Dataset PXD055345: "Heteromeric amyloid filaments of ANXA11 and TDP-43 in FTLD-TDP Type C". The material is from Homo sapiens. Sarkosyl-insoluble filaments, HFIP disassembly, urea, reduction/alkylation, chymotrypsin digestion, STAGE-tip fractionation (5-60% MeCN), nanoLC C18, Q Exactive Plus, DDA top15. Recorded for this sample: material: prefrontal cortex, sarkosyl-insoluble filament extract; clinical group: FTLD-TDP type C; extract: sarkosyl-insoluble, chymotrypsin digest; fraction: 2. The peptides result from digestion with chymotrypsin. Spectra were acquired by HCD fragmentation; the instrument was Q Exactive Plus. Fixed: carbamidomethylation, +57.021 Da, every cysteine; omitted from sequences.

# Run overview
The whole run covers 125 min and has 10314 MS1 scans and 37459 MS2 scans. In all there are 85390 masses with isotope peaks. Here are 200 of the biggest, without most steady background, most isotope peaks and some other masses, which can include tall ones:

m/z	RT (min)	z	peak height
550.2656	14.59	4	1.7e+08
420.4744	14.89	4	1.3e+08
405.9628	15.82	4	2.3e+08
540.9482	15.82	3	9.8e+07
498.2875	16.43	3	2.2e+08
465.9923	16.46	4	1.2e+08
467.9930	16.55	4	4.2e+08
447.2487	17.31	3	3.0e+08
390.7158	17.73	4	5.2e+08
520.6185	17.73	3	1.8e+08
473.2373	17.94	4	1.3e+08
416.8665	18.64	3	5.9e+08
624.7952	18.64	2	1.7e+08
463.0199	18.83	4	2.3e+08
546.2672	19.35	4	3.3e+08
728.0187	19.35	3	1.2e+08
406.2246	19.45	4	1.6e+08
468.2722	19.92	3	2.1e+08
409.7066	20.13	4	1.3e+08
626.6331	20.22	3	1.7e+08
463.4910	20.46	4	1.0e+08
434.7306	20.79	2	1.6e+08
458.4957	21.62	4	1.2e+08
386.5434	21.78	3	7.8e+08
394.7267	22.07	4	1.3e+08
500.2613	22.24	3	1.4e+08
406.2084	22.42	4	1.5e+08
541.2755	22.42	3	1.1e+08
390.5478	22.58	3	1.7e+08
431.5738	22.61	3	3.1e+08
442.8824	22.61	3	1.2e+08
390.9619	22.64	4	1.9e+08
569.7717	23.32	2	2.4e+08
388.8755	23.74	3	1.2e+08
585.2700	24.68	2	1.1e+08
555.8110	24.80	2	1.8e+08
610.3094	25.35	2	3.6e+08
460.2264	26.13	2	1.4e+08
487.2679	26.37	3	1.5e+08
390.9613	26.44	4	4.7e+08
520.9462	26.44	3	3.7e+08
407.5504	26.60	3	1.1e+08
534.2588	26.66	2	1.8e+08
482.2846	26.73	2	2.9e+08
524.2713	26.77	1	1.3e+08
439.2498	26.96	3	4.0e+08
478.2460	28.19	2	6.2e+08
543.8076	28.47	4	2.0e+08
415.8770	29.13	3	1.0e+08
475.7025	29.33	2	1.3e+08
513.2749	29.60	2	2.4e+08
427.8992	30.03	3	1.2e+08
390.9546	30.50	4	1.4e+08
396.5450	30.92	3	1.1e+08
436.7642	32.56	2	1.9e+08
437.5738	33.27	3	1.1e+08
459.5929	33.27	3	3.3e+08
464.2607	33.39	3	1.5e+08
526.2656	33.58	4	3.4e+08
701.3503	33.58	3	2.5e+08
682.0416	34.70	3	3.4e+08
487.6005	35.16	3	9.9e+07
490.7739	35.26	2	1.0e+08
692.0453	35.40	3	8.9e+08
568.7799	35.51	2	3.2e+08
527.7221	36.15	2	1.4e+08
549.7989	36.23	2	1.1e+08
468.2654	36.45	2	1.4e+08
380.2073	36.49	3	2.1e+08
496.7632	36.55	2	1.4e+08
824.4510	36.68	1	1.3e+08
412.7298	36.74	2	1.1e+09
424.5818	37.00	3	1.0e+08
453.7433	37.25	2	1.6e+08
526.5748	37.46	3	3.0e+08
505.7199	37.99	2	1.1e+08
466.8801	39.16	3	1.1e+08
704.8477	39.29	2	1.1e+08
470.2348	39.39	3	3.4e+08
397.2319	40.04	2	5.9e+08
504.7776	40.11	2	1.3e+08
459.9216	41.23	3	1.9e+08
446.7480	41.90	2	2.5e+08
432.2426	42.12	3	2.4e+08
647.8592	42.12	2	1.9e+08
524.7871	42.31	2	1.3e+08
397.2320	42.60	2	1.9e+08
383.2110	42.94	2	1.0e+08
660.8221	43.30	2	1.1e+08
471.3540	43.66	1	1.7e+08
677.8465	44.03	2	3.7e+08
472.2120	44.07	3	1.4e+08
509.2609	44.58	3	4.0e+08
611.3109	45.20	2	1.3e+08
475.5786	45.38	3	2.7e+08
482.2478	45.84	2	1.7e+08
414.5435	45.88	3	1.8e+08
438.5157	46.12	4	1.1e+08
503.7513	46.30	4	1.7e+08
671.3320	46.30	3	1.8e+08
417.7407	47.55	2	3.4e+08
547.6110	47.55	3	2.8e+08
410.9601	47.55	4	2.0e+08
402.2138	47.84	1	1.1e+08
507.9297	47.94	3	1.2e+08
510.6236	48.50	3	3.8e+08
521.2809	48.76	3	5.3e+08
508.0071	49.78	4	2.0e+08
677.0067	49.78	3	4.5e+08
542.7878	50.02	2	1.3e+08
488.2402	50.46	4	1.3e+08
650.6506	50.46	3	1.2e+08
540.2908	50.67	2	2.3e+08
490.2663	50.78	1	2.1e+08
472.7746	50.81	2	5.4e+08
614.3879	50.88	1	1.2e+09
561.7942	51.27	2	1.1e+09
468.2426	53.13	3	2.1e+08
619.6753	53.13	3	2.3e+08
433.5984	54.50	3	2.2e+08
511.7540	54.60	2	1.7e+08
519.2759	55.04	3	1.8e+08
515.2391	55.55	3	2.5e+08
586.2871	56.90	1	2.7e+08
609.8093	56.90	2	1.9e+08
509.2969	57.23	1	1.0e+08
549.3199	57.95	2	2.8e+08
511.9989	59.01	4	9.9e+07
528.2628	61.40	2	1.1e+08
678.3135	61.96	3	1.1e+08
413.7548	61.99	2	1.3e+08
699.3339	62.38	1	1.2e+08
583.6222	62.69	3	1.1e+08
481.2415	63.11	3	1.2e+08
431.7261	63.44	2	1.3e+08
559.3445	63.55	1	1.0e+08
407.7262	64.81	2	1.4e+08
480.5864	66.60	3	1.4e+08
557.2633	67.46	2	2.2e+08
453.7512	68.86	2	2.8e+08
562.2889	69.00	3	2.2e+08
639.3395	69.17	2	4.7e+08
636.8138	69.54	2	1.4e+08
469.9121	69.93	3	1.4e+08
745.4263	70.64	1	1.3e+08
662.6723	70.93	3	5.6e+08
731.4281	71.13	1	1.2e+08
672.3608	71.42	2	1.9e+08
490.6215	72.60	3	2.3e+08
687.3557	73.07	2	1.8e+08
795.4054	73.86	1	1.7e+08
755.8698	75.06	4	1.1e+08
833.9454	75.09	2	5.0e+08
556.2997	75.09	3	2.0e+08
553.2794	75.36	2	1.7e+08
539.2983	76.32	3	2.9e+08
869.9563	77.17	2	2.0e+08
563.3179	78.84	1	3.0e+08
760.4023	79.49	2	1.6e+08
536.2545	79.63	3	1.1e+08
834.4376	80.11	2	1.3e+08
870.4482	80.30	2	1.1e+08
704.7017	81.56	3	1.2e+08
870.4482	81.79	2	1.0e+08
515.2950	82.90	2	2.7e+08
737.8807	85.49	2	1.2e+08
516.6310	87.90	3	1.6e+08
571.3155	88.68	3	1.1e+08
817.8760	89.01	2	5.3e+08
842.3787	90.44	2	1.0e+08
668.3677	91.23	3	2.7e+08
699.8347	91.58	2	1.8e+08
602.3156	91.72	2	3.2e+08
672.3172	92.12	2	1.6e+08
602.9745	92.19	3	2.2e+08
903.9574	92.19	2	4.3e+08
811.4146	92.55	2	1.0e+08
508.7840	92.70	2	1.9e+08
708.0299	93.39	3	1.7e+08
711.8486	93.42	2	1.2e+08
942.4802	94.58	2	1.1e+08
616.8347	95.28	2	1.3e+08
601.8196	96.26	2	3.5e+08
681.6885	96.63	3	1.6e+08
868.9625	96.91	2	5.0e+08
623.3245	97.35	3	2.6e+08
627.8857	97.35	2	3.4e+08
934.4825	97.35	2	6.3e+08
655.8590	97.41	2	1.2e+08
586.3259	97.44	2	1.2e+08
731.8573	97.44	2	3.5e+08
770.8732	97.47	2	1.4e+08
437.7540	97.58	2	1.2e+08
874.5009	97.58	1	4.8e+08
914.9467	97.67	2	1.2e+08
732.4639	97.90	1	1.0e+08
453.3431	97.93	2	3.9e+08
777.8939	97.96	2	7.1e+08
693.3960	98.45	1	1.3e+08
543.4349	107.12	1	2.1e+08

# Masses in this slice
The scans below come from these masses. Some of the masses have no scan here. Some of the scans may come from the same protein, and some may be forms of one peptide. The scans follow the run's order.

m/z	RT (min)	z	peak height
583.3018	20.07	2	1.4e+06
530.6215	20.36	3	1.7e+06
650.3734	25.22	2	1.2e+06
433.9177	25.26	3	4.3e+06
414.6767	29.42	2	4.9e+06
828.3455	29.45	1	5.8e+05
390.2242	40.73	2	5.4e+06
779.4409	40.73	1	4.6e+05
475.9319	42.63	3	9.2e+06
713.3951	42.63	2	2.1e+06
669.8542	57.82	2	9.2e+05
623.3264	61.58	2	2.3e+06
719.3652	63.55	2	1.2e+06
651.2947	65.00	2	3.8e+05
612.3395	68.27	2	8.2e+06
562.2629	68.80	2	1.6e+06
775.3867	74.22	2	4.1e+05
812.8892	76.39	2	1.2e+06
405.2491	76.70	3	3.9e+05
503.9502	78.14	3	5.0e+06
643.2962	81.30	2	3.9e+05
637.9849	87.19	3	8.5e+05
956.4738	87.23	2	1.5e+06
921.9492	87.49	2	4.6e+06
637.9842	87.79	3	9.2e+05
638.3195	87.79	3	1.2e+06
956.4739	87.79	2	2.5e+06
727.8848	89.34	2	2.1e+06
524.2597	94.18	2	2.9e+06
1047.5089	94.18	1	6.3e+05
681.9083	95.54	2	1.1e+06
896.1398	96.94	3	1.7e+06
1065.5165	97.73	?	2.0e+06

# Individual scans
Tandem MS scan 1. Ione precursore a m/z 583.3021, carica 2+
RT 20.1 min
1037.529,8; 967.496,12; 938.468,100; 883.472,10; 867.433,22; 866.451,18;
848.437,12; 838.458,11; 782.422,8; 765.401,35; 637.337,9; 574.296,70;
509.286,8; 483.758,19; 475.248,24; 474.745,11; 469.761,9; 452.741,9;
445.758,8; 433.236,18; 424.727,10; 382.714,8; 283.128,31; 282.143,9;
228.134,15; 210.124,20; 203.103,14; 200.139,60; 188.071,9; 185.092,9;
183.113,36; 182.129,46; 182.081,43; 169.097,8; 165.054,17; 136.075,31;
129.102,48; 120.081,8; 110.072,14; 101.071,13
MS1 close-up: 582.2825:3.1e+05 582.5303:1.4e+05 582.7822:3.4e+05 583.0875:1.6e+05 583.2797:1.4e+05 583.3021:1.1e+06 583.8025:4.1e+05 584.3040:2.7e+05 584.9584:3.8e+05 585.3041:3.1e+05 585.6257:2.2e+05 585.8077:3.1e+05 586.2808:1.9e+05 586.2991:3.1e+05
Ranked matches:
* QVAARAGQTTY: secure
Assignments:
y9+ 938.468
parent-H2O++ 574.296
a2+ 200.139
y1+ 182.081
b8-NH3+ 765.401
y2+ 283.128
immonium Y 136.075
y8+ 867.433
b2-H2O+ 210.124
b10-H2O++ 483.758
b9-H2O++ 433.236
b9-NH3+ 866.451
b2+ 228.134
TT internal 203.103
a1+ 101.071
b10-NH3+ 967.496
b9+ 883.472
b7-NH3+ 637.337
TT-H2O internal 185.092
b3-NH3+ 282.143
b8+ 782.422
b8-H2O++ 382.714
b5-NH3+ 509.286
y10+ 1037.529

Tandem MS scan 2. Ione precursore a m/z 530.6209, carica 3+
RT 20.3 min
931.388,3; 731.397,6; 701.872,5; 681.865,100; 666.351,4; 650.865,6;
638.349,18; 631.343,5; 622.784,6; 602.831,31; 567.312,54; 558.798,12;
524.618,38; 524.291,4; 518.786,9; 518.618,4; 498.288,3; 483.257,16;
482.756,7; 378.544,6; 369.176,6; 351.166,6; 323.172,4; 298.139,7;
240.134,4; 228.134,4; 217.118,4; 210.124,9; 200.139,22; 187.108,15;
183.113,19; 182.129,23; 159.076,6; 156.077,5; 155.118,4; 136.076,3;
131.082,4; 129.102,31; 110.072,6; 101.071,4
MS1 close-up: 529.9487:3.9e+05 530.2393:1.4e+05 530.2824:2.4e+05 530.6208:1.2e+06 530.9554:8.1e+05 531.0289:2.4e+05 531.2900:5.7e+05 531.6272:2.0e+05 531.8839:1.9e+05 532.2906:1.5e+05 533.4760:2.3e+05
Ranked matches:
* QVSAAPPGPRGRQAPT: probable
Assignments:
y14++ 681.865
y11++ 567.312
parent-H2O+++ 524.618
y12++ 602.831
a2+ 200.139
y13++ 638.349
VS internal 187.108
y11-NH3++ 558.798
b2-H2O+ 210.124
y10++ 518.786
b3-NH3+ 298.139
SA internal 159.076
y15++ 731.397
b4-NH3+ 369.176
SA-CO internal 131.082
y2+ 217.118
AAP internal 240.134
b2+ 228.134
a1+ 101.071
APPG internal 323.172
RGRQ internal 498.288

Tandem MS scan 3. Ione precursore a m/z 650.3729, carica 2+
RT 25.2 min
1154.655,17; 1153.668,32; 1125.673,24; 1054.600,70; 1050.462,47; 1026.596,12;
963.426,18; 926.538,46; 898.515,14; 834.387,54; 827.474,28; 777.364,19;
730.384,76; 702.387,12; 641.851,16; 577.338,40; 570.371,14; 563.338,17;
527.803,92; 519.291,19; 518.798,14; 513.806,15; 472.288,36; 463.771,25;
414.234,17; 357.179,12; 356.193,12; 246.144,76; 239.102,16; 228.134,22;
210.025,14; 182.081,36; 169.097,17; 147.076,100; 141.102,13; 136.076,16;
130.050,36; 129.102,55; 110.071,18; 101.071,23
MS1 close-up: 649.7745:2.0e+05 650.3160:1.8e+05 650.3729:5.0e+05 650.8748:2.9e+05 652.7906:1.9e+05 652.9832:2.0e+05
Ranked matches:
* KSRVVAGEVQVQ: probable
Assignments:
y1+ 147.076
b10++ 527.803
y2+ 246.144
b10+ 1054.600
b9+ 926.538
b11++ 577.338
y1-NH3+ 130.050
b11+ 1153.668
b8+ 827.474
b9++ 463.771
a11+ 1125.673
immonium Q 101.071
y2-H2O+ 228.134
b10-NH3++ 519.291
b10-H2O++ 518.798
b5+ 570.371
y3-NH3+ 357.179
y3-H2O+ 356.193

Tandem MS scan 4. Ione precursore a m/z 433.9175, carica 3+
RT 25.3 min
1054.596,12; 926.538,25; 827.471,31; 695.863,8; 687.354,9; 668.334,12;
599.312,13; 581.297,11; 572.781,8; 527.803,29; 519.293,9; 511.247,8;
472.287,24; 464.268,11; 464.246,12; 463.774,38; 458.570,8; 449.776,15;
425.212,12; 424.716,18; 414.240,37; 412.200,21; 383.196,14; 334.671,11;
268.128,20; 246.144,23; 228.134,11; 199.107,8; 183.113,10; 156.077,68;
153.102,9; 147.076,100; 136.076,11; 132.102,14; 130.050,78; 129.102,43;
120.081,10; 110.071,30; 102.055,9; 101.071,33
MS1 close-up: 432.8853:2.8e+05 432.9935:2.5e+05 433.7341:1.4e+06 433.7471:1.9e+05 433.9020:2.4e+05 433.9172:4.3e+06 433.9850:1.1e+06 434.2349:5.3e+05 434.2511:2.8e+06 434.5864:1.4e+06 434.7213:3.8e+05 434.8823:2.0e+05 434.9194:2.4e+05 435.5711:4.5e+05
Same neutral mass as scan 3, in a different charge state and at about the same time. The peaks in common include scan 3's b8+, b9+, b9++, b10+, b10++, y1+ and y2+.
Ranked matches:
* KSRVVAGEVQVQ: probable
Assignments:
y1+ 147.076
y1-NH3+ 130.050
b9++ 463.774
b8++ 414.240
immonium Q 101.071
b8+ 827.471
b10++ 527.803
b9+ 926.538
y2+ 246.144
b10+ 1054.596
y2-H2O+ 228.134
immonium E 102.055
b10-NH3++ 519.293
b2-NH3+ 199.107

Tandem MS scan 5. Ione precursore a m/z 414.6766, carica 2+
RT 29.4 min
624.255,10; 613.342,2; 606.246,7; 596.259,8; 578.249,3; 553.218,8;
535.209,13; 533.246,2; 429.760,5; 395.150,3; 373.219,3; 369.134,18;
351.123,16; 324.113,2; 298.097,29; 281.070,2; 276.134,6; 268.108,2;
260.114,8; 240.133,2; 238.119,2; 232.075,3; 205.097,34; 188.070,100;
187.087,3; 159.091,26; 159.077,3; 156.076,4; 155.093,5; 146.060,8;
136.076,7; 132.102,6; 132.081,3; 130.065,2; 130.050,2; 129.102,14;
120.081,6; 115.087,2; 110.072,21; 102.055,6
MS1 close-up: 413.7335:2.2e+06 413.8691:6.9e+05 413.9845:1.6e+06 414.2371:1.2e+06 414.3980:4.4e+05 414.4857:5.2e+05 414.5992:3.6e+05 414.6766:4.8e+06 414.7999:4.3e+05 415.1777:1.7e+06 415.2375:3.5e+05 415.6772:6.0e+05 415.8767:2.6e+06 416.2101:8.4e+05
Ranked matches:
* HCAPSAW: secure
Assignments:
y1+ 205.097
b2+ 298.097
immonium W 159.091
immonium H 110.072
b3+ 369.134
b3-H2O+ 351.123
b5-H2O+ 535.209
b6+ 624.255
b5+ 553.218
a6+ 596.259
b6-H2O+ 606.246
y2+ 276.134
y1-H2O+ 187.087
CA internal 232.075
SA internal 159.077
b5-H2O++ 268.108

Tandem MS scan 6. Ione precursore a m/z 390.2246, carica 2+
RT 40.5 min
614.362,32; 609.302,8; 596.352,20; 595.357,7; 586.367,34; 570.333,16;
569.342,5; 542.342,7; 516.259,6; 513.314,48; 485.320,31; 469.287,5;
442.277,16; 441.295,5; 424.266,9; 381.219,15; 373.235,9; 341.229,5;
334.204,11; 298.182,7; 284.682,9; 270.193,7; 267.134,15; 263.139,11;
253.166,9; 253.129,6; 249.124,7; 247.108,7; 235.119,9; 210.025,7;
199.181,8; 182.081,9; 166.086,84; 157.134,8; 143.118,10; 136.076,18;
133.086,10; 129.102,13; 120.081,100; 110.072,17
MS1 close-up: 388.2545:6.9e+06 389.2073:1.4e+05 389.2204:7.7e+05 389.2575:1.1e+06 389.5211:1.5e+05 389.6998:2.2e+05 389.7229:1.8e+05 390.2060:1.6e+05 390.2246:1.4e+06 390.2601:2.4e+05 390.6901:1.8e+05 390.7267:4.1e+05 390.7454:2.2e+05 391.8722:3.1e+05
Ranked matches:
* RLATATF: probable
Assignments:
immonium F 120.081
y1+ 166.086
b5+ 513.314
a6+ 586.367
b6+ 614.362
a5+ 485.320
b6-H2O+ 596.352
b4+ 442.277
y2+ 267.134
parent-H2O++ 381.219
b2-NH3+ 253.166
b4-H2O+ 424.266
y2-H2O+ 249.124
b2+ 270.193
b3+ 341.229

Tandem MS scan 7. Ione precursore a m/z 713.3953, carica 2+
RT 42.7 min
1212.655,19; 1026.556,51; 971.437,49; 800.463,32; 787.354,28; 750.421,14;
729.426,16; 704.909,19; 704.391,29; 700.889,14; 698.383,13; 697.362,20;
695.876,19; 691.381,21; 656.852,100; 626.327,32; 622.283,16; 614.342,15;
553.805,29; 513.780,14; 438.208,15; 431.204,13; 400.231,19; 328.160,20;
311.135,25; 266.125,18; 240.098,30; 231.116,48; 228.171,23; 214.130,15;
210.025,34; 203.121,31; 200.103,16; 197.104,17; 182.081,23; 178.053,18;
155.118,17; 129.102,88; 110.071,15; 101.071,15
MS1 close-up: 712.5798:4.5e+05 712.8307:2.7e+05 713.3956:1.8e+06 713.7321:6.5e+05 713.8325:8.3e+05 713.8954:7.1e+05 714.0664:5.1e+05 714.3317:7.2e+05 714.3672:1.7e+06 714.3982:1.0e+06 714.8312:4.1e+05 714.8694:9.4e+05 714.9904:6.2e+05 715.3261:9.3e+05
Ranked matches:
* GRSVPEAPVGRSTL: probable
Assignments:
y10+ 1026.556
y8+ 800.463
b6+ 626.327
parent-H2O++ 704.391
b11++ 553.805
b7+ 697.362
y12+ 1212.655
b4+ 400.231
b2-NH3+ 197.104
y7+ 729.426
b2+ 214.130
y10++ 513.780

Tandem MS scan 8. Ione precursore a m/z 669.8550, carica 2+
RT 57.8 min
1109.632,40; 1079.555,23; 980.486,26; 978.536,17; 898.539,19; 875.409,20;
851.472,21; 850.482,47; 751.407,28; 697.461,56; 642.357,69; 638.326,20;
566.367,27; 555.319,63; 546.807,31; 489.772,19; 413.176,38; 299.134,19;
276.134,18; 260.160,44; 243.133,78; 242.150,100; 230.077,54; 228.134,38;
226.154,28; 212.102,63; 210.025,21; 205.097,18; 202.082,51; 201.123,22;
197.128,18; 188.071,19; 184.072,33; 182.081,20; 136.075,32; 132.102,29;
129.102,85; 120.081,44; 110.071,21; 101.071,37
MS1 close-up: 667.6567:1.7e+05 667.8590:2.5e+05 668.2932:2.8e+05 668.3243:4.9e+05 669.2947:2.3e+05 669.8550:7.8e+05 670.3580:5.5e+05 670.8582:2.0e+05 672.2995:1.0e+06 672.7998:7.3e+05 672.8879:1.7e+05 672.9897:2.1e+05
Ranked matches:
* NDPNSNPKIVQL: secure
Assignments:
y2-H2O+ 242.150
y2-NH3+ 243.133
y10++ 555.319
y6+ 697.461
b2+ 230.077
a2+ 202.082
y2+ 260.160
y10+ 1109.632
PNSN internal 413.176
immonium Q 101.071
y10-NH3++ 546.807
y1+ 132.102
PKIVQ internal 566.367
b9+ 980.486
b10+ 1079.555
PNSNPK internal 638.326
a3+ 299.134
y8+ 898.539

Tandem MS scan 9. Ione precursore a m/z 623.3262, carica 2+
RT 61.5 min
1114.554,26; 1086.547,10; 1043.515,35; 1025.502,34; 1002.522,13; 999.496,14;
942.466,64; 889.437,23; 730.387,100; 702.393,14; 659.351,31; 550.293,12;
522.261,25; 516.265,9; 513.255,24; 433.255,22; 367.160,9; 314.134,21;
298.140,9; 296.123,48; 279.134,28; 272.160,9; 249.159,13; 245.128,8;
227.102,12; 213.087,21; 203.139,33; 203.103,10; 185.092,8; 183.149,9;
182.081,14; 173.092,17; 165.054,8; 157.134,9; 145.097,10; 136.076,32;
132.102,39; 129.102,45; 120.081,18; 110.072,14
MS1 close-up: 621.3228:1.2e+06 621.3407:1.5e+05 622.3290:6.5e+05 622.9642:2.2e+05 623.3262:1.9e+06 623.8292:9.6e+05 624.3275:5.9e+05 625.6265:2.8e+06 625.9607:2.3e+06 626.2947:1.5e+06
Ranked matches:
* LYRPEAPDTAL: secure
Assignments:
b6+ 730.387
b8+ 942.466
PDT-H2O internal 296.123
y1+ 132.102
b9+ 1043.515
b9-H2O+ 1025.502
y2+ 203.139
immonium Y 136.076
b5+ 659.351
b10+ 1114.554
b9++ 522.261
b9-H2O++ 513.255
b3+ 433.255
PD internal 213.087
PDT internal 314.134
TA internal 173.092
a6+ 702.393
a2+ 249.159
PE internal 227.102
TA-CO internal 145.097
y5+ 516.265
PEA internal 298.140
PD-CO internal 185.092

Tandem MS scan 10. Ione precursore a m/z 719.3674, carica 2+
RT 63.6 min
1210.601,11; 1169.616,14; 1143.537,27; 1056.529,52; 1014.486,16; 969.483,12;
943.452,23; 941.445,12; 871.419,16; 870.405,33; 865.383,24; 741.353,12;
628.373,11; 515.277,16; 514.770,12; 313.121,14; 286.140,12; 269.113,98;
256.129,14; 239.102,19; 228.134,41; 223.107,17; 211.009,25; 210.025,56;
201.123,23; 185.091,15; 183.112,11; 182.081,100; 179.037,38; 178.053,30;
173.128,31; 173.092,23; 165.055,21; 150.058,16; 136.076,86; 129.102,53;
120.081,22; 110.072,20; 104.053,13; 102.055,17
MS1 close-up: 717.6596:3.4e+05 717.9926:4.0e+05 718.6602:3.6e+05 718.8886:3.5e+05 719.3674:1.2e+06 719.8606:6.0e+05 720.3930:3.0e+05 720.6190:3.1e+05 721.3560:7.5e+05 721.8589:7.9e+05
Ranked matches:
* AGVADQTKDGLISY: probable
Assignments:
y1+ 182.081
y2+ 269.113
immonium Y 136.076
b11+ 1056.529
b3+ 228.134
b10+ 943.452
b12+ 1169.616
VAD internal 286.140
y11+ 1210.601

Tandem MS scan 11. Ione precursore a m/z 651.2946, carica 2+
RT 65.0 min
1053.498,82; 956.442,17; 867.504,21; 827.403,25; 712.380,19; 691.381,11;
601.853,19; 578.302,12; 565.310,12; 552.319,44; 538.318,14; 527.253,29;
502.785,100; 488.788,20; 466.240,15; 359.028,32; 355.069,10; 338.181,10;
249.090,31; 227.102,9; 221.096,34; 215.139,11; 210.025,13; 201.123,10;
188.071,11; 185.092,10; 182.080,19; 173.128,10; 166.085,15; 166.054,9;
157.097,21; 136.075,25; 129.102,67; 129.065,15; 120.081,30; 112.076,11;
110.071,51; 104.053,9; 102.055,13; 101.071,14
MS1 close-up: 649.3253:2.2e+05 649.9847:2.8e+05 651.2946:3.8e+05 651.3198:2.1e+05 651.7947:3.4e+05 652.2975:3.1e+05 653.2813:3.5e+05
Ranked matches:
* M(ox)TPEDFVQRY: secure
Assignments:
y8+ 1053.498
a2+ 221.096
b2+ 249.090
immonium F 120.081
y8++ 527.253
y6+ 827.403
immonium Y 136.075
y1+ 182.080
y5+ 712.380
y7+ 956.442
y3+ 466.240
immonium Q 101.071
immonium E 102.055
y4+ 565.310
y2+ 338.181
b2-CH4SO+ 185.092
immonium M 104.053

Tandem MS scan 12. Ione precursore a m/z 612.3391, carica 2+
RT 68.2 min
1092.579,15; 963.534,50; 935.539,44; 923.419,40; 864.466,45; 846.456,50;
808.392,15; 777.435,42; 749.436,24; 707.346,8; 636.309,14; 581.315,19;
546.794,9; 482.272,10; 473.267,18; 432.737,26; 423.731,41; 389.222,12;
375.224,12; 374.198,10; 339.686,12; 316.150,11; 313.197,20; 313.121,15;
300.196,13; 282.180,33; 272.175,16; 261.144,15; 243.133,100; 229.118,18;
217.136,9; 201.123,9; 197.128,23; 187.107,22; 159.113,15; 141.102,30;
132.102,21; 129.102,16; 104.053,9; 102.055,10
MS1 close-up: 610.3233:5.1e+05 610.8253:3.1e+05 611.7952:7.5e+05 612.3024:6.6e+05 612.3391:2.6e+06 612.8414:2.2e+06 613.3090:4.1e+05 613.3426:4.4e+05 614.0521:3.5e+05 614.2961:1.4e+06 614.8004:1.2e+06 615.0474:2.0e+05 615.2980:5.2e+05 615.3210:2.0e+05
Ranked matches:
* GVRPGGGPVSVEL: secure
Assignments:
y2-H2O+ 243.133
b10-H2O+ 846.456
b11+ 963.534
b10+ 864.466
a11+ 935.539
b9+ 777.435
b10-H2O++ 423.731
b10++ 432.737
a9+ 749.436
PV internal 197.128
VS internal 187.107
y1+ 132.102
b3+ 313.197
b7+ 581.315
VE internal 229.118
b11-H2O++ 473.267
a2+ 129.102
VS-CO internal 159.113
b12+ 1092.579
y2+ 261.144
b9++ 389.222
b8++ 339.686
SVE internal 316.150
b11++ 482.272
immonium E 102.055
VE-CO internal 201.123
b12++ 546.794
Likely co-fragmented peptide: IWDTAGQERF (2+, m/z 611.80): y5+ 636.309, y6+ 707.346, y7+ 808.392, y8+ 923.419

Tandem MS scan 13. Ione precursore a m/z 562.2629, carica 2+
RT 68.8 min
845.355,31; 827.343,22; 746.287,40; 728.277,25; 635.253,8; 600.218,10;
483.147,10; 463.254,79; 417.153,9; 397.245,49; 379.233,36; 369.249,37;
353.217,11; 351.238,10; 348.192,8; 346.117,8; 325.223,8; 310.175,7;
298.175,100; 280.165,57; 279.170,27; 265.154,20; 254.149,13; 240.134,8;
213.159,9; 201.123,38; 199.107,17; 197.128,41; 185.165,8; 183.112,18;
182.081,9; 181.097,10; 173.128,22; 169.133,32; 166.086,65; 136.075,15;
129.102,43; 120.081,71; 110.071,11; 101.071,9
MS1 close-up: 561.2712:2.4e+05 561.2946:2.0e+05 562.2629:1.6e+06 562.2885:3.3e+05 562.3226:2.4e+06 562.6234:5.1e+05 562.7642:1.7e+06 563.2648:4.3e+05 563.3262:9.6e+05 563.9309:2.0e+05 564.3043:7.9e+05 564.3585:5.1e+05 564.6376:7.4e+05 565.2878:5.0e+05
Ranked matches:
* AGGCAGGSQVIF: probable
Assignments:
immonium F 120.081
y1+ 166.086
b9+ 746.287
b10+ 845.355
y2+ 279.170
b9-H2O+ 728.277
b10-H2O+ 827.343
b8-H2O+ 600.218
b5+ 417.153
a2+ 101.071
b4+ 346.117

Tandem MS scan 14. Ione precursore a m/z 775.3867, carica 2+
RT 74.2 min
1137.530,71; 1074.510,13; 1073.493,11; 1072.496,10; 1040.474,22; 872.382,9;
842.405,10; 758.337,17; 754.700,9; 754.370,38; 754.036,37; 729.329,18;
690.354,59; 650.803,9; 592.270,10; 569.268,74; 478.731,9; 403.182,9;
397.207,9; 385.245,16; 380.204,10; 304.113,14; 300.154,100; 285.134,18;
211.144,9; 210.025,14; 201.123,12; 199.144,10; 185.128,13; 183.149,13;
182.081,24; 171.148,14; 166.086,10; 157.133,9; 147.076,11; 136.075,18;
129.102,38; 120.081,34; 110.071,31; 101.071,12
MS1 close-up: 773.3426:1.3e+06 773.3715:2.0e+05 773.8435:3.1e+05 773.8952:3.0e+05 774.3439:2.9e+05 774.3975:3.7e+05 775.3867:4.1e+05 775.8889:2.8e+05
Ranked matches:
* IADLPPANPDHIGGY: secure
Assignments:
b3+ 300.154
y11++ 569.268
y11+ 1137.530
immonium H 110.071
y1+ 182.081
y10+ 1040.474
immonium Y 136.075
y7+ 758.337
b2+ 185.128
LP-CO internal 183.149
PPANPD internal 592.270
a2+ 157.133
LP internal 211.144
ADLP internal 397.207
y8+ 872.382

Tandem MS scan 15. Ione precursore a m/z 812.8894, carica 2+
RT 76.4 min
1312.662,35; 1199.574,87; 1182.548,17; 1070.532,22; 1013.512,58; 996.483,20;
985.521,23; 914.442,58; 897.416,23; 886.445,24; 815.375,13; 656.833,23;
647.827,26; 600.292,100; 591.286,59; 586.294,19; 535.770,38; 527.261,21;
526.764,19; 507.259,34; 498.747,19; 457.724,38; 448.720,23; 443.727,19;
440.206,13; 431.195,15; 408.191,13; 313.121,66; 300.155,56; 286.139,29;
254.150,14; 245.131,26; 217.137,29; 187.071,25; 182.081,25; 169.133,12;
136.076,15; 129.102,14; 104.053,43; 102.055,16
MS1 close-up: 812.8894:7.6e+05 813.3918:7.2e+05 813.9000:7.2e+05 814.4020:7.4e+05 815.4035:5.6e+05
Ranked matches:
* QNQRGSGSVVGELMY: secure
Assignments:
b12++ 600.292
b12+ 1199.574
y2+ 313.121
b12-H2O++ 591.286
b10+ 1013.512
b9+ 914.442
GEL internal 300.155
immonium M 104.053
b9++ 457.724
b11++ 535.770
b13+ 1312.662
b10++ 507.259
LM-CO internal 217.137
VGE internal 286.139
b13-H2O++ 647.827
LM internal 245.131
y1+ 182.081
GE internal 187.071
a9+ 886.445
b13++ 656.833
a10+ 985.521
b9-H2O++ 448.720
b9-NH3+ 897.416
b11+ 1070.532
b11-H2O++ M+1 527.261
b10-NH3+ 996.483
b11-H2O++ 526.764
b10-NH3++ 498.747
b12-NH3+ 1182.548
immonium E 102.055
GELM internal 431.195
immonium Y 136.076
b8+ 815.375
b8++ 408.191

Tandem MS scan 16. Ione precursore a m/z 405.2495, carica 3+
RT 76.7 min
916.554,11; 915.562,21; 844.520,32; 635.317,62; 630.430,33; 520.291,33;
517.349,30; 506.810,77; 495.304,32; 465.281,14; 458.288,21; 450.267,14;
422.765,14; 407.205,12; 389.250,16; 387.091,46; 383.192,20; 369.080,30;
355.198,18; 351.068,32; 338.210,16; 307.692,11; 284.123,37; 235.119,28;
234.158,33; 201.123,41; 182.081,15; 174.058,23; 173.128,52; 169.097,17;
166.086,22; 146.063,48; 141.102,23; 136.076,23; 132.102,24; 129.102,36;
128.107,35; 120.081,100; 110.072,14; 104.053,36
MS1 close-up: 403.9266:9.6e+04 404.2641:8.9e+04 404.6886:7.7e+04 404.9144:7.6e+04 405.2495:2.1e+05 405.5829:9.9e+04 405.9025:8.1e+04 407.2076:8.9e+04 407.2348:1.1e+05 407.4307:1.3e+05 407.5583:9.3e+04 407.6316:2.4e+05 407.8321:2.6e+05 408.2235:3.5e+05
Ranked matches:
* VTPADVIKTRL picked at isotope +1: secure
Assignments:
y9++ 506.810
a2+ 173.128
b2+ 201.123
PAD internal 284.123
y5+ 630.430
y7+ 844.520
y4+ 517.349
y1+ 132.102
y8++ 458.288
y8+ 915.562
PADV internal 383.192
y9+++ 338.210
y3+ 389.250
y7++ 422.765

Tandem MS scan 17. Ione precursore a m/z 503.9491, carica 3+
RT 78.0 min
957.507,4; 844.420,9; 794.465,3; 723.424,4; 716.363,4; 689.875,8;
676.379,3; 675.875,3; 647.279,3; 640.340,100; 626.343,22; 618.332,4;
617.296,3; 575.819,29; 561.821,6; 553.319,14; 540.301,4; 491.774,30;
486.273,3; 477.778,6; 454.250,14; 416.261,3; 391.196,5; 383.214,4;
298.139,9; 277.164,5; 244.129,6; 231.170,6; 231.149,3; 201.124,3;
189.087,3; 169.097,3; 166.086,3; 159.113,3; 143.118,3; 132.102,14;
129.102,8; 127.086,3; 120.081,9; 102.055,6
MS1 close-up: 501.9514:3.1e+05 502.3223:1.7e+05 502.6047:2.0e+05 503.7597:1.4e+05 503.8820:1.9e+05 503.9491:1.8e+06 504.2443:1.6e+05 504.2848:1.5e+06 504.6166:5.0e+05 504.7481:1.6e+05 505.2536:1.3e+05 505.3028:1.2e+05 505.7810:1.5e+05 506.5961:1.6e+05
Ranked matches:
* TRRDGSVPLPAEVL: probable
Assignments:
b12++ 640.340
b9++ 491.774
b11++ 575.819
y1+ 132.102
PAE internal 298.139
b13++ 689.875
y2+ 231.170
immonium E 102.055
GSV internal 244.129
b10++ 540.301
y12-NH3++ 618.332
PA internal 169.097

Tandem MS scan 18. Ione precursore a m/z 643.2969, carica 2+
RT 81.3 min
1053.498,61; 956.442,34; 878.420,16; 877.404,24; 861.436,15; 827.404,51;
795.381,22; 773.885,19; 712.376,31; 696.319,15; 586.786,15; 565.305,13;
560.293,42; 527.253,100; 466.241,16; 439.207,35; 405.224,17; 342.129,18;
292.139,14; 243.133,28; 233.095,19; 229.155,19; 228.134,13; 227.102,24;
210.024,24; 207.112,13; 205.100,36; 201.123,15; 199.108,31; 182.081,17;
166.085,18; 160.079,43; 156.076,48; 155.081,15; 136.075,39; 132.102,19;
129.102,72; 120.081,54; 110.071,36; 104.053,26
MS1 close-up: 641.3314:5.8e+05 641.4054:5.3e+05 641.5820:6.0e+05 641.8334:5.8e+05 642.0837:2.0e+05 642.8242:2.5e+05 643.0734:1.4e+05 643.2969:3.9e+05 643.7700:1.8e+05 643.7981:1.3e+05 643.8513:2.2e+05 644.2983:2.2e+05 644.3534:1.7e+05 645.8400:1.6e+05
Against scan 11, the neutral mass is about 16.00 Da lighter. The peaks in common include that scan's y1+, y3+, y4+, y5+, y6+, y7+, y8+ and y8++. Moved by the same mass: scan 11's b2+ to 233.095.
Ranked matches:
* MTPEDFVQRY: secure
Assignments:
y8++ 527.253
y8+ 1053.498
immonium F 120.081
y6+ 827.404
immonium Y 136.075
a2+ 205.100
y7+ 956.442
y5+ 712.376
TP internal 199.108
immonium M 104.053
PE internal 227.102
b2+ 233.095
PED internal 342.129
y1+ 182.081
y3+ 466.241
y4+ 565.305
VQ internal 228.134

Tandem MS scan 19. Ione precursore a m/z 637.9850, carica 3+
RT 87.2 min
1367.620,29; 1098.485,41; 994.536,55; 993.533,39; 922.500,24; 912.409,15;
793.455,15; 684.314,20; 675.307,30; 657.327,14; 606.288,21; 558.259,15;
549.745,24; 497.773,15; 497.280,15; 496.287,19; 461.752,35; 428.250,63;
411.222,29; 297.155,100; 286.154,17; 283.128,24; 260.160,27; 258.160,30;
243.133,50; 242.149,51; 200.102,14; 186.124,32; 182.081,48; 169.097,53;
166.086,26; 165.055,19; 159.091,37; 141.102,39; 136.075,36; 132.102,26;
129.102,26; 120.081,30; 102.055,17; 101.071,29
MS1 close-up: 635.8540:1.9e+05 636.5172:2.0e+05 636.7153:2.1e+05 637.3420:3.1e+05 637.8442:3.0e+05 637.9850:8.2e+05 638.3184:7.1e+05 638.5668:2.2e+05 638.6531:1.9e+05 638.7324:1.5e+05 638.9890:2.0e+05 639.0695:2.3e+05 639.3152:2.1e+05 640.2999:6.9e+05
Ranked matches:
* WVERPEDGELSSVPAQL: probable
Assignments:
PAQ internal 297.155
y4+ 428.250
y2-H2O+ 242.149
y2-NH3+ 243.133
b9+ 1098.485
immonium W 159.091
a2+ 258.160
b12-H2O+ 1367.620
immonium Q 101.071
y4-NH3+ 411.222
y2+ 260.160
y1+ 132.102
b9++ 549.745
b10++ 606.288
b12-H2O++ 684.314
immonium E 102.055
b2+ 286.154

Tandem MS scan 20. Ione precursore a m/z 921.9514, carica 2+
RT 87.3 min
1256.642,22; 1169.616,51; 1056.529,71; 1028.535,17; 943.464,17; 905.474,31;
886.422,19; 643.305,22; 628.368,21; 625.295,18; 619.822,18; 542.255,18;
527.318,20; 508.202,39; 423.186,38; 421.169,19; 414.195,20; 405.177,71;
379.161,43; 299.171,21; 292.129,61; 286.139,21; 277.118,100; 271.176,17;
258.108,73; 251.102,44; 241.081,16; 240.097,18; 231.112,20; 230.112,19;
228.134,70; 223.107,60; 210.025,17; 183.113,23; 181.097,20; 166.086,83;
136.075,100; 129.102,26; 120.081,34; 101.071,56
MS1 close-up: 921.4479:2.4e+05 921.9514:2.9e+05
Ranked matches:
* AGVADQTKDGLISYQEF picked at isotope +1: secure
Assignments:
immonium Y 136.075
y2-H2O+ 277.118
y1+ 166.086
QE internal 258.108
y3-H2O+ 405.177
b11+ 1056.529
b3+ 228.134
YQ internal 292.129
SY-CO internal 223.107
a2+ 101.071
b12+ 1169.616
SY internal 251.102
SYQ internal 379.161
SYQE internal 508.202
y3+ 423.186
immonium F 120.081
b7+ 643.305
b13+ 1256.642
b4+ 299.171
VAD internal 286.139
b5+ 414.195
YQE internal 421.169
b9+ 886.422
QT internal 230.112
b6+ 542.255
QE-H2O internal 240.097
b7-H2O+ 625.295
b13-H2O++ 619.822
a11+ 1028.535
a4+ 271.176

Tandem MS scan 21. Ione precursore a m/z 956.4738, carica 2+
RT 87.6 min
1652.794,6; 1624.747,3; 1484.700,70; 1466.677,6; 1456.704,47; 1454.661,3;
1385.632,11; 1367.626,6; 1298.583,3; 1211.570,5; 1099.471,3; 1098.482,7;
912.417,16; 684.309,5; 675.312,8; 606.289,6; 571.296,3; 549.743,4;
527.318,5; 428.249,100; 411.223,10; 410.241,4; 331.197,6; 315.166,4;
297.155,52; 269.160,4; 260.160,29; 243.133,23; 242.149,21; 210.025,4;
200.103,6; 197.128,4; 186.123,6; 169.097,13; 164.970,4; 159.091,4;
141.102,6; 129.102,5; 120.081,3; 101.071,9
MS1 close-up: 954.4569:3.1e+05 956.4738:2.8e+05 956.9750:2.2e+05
The same neutral mass as scan 19, at another charge and at about the same time. Shared peaks include that scan's b9+, b9++, b10++, y2+ and y4+.
Ranked matches:
* WVERPEDGELSSVPAQL: secure
Assignments:
y4+ 428.249
b13+ 1484.700
PAQ internal 297.155
a13+ 1456.704
y2+ 260.160
y2-NH3+ 243.133
y2-H2O+ 242.149
b7+ 912.417
PA internal 169.097
b12+ 1385.632
y4-NH3+ 411.223
immonium Q 101.071
b9+ 1098.482
b13-H2O+ 1466.677
b10++ 606.289
AQ internal 200.103
b12-H2O+ 1367.626
PA-CO internal 141.102
y3+ 331.197
b15+ 1652.794
b10+ 1211.570
b12-H2O++ 684.309
y5+ 527.318
y4-H2O+ 410.241
b9++ 549.743
immonium W 159.091
VP internal 197.128
b4+ 571.296
b11+ 1298.583

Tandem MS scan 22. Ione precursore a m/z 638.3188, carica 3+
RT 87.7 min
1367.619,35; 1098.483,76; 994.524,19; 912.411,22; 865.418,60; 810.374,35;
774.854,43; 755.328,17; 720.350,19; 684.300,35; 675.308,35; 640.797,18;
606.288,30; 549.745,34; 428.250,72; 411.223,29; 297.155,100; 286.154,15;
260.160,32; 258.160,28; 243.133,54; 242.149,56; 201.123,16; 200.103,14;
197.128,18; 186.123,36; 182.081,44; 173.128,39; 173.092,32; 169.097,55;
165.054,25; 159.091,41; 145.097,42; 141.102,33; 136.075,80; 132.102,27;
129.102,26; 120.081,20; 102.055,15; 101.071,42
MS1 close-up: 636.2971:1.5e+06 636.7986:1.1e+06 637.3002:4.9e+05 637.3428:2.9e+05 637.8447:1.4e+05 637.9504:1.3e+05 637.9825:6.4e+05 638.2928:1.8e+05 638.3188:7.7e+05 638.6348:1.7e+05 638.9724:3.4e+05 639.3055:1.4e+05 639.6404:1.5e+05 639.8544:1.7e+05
Ranked matches:
* WVERPEDGELSSVPAQL picked at isotope +1: probable
Assignments:
PAQ internal 297.155
b9+ 1098.483
y4+ 428.250
y2-H2O+ 242.149
y2-NH3+ 243.133
immonium Q 101.071
immonium W 159.091
b12-H2O+ 1367.619
b9++ 549.745
y2+ 260.160
b10++ 606.288
y4-NH3+ 411.223
a2+ 258.160
y1+ 132.102
b7+ 912.411
b11-H2O++ 640.797
b2+ 286.154
immonium E 102.055

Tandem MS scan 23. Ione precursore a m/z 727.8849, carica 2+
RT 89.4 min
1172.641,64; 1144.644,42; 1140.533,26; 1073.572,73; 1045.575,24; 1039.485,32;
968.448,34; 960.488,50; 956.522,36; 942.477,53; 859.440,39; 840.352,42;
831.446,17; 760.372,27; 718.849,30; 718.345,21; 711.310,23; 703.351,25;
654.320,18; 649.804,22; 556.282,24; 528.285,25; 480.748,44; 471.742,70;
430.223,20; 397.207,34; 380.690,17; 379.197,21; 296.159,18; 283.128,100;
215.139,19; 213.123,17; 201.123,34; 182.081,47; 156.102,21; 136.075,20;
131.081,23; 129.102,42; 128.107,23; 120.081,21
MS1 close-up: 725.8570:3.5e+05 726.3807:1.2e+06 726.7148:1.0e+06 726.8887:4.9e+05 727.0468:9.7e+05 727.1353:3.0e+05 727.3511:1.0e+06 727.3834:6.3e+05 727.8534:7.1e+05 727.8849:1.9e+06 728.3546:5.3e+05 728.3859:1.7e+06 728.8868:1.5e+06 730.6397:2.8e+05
Ranked matches:
* RSSPQFGVTLVTY: secure
Assignments:
y2+ 283.128
b10+ 1073.572
b9-H2O++ 471.742
b11+ 1172.641
b9-H2O+ 942.477
b9+ 960.488
y1+ 182.081
b9++ 480.748
a11+ 1144.644
b8+ 859.440
VT internal 201.123
b7+ 760.372
b10-H2O++ 528.285
b6+ 703.351
b5+ 556.282
a10+ 1045.575
immonium F 120.081
b8++ 430.223
immonium Y 136.075
TL internal 215.139
a8+ 831.446
b7++ 380.690

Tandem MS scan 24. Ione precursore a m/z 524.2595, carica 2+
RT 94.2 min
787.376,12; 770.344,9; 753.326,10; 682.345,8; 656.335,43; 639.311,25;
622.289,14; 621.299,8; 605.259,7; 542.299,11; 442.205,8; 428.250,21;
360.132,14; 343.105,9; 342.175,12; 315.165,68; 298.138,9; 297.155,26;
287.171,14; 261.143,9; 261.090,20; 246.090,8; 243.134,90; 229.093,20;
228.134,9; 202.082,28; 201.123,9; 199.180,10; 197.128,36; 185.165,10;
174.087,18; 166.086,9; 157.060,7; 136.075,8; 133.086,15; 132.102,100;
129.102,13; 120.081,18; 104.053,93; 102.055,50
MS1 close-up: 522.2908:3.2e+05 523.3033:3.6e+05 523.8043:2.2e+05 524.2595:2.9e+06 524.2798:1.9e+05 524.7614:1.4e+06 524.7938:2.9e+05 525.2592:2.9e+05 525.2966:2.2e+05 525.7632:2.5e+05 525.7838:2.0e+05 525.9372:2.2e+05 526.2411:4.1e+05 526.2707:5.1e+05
Ranked matches:
* NSLLNNMEL: secure
Assignments:
y1+ 132.102
immonium M 104.053
y2-H2O+ 243.134
b3+ 315.165
immonium E 102.055
b6+ 656.335
b2+ 202.082
b3-H2O+ 297.155
b6-NH3+ 639.311
b4+ 428.250
NN internal 229.093
ME internal 261.090
a2+ 174.087
NNM internal 360.132
a3+ 287.171
LNN internal 342.175
b7+ 787.376
b3-NH3+ 298.138
b7-NH3+ 770.344
LN internal 228.134
SL internal 201.123
y2+ 261.143
NM internal 246.090

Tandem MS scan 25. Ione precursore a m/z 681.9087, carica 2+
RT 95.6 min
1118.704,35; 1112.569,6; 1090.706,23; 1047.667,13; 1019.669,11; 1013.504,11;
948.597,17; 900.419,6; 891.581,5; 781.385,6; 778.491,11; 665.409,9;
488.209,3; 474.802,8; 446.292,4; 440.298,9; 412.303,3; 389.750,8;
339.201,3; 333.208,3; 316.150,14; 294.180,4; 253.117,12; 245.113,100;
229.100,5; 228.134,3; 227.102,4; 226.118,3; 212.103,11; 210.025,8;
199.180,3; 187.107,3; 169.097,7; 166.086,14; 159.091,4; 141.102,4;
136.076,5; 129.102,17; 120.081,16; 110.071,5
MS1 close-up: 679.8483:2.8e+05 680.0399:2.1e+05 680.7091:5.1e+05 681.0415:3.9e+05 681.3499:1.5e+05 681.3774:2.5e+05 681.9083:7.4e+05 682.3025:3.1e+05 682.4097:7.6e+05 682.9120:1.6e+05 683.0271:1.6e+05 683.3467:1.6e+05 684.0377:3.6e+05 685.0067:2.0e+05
Ranked matches:
* RGLIPQLIGVAPE: favoured
* RGLLPQLLGVAPE: outside chance
Leucine and isoleucine cannot be told apart here.
Assignments for the leading candidate:
y2+ 245.113
b11+ 1118.704
a11+ 1090.706
b9+ 948.597
y3+ 316.150
b10+ 1047.667
a10+ 1019.669
b7+ 778.491
b4+ 440.298
b6+ 665.409
b9++ 474.802
b7++ 389.750
AP internal 169.097
b8+ 891.581
AP-CO internal 141.102
y2-H2O+ 227.102
b8++ 446.292
b6++ 333.208
PQ internal 226.118
a4+ 412.303
IPQ internal 339.201
GVA internal 228.134

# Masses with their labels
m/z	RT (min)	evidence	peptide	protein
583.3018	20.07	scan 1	QVAARAGQTTY	SLC25A12 (or a close relative)
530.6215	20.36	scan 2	QVSAAPPGPRGRQAPT	IGSF8
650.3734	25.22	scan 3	KSRVVAGEVQVQ	IGSF8
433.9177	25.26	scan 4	KSRVVAGEVQVQ	IGSF8
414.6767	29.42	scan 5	HCAPSAW	IGSF8
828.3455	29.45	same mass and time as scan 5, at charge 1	HCAPSAW	IGSF8
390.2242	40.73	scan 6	RLATATF	SLC25A12
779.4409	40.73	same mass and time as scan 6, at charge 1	RLATATF	SLC25A12
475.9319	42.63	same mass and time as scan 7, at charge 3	GRSVPEAPVGRSTL	IGSF8
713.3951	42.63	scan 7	GRSVPEAPVGRSTL	IGSF8
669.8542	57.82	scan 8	NDPNSNPKIVQL	SLC25A12
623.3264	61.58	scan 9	LYRPEAPDTAL	IGSF8
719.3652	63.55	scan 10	AGVADQTKDGLISY	SLC25A12
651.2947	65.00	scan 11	M(ox)TPEDFVQRY	SLC25A12
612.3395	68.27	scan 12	GVRPGGGPVSVEL	IGSF8
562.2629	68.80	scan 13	AGGCAGGSQVIF	SLC25A12 (or a close relative)
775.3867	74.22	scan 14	IADLPPANPDHIGGY	SLC25A12
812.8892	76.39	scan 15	QNQRGSGSVVGELMY	SLC25A12
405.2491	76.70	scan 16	VTPADVIKTRL picked at isotope +1	SLC25A12 (or a close relative)
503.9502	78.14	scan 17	TRRDGSVPLPAEVL	SLC25A12
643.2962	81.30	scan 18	MTPEDFVQRY	SLC25A12
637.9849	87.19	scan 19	WVERPEDGELSSVPAQL	IGSF8
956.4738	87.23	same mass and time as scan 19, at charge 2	WVERPEDGELSSVPAQL	IGSF8
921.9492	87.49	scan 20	AGVADQTKDGLISYQEF picked at isotope +1	SLC25A12
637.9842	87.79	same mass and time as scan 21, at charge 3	WVERPEDGELSSVPAQL	IGSF8
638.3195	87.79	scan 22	WVERPEDGELSSVPAQL picked at isotope +1	IGSF8
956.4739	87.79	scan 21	WVERPEDGELSSVPAQL	IGSF8
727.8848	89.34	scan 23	RSSPQFGVTLVTY	SLC25A12
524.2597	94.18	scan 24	NSLLNNMEL	SLC25A12 (or a close relative)
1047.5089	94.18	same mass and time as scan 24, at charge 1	NSLLNNMEL	SLC25A12 (or a close relative)
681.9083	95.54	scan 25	RGLIPQLIGVAPE (I or L uncertain)	SLC25A12 (or a close relative)
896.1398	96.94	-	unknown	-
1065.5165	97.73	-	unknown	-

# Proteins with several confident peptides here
- Scans 1, 6, 8, 10, 11, 13, 14, 15, 16, 17, 18, 20, 23, 24 and 25: 14 peptides of Electrogenic aspartate/glutamate antiporter SLC25A12, mitochondrial (SLC25A12, O75746). These scans cover residues 34-43, 48-59, 61-77, 223-231, 355-369, 390-402, 418-443, 536-557, 586-598 and 625-646 of its 678 residues. 5 of the peptides could also come from a close relative.
- Scans 2, 3, 4, 5, 7, 9, 12, 19, 21 and 22: 7 peptides of Immunoglobulin superfamily member 8 (IGSF8, Q969P0). These scans cover residues 66-76, 92-103, 154-169, 203-216, 480-496, 509-521 and 543-549 of its 613 residues.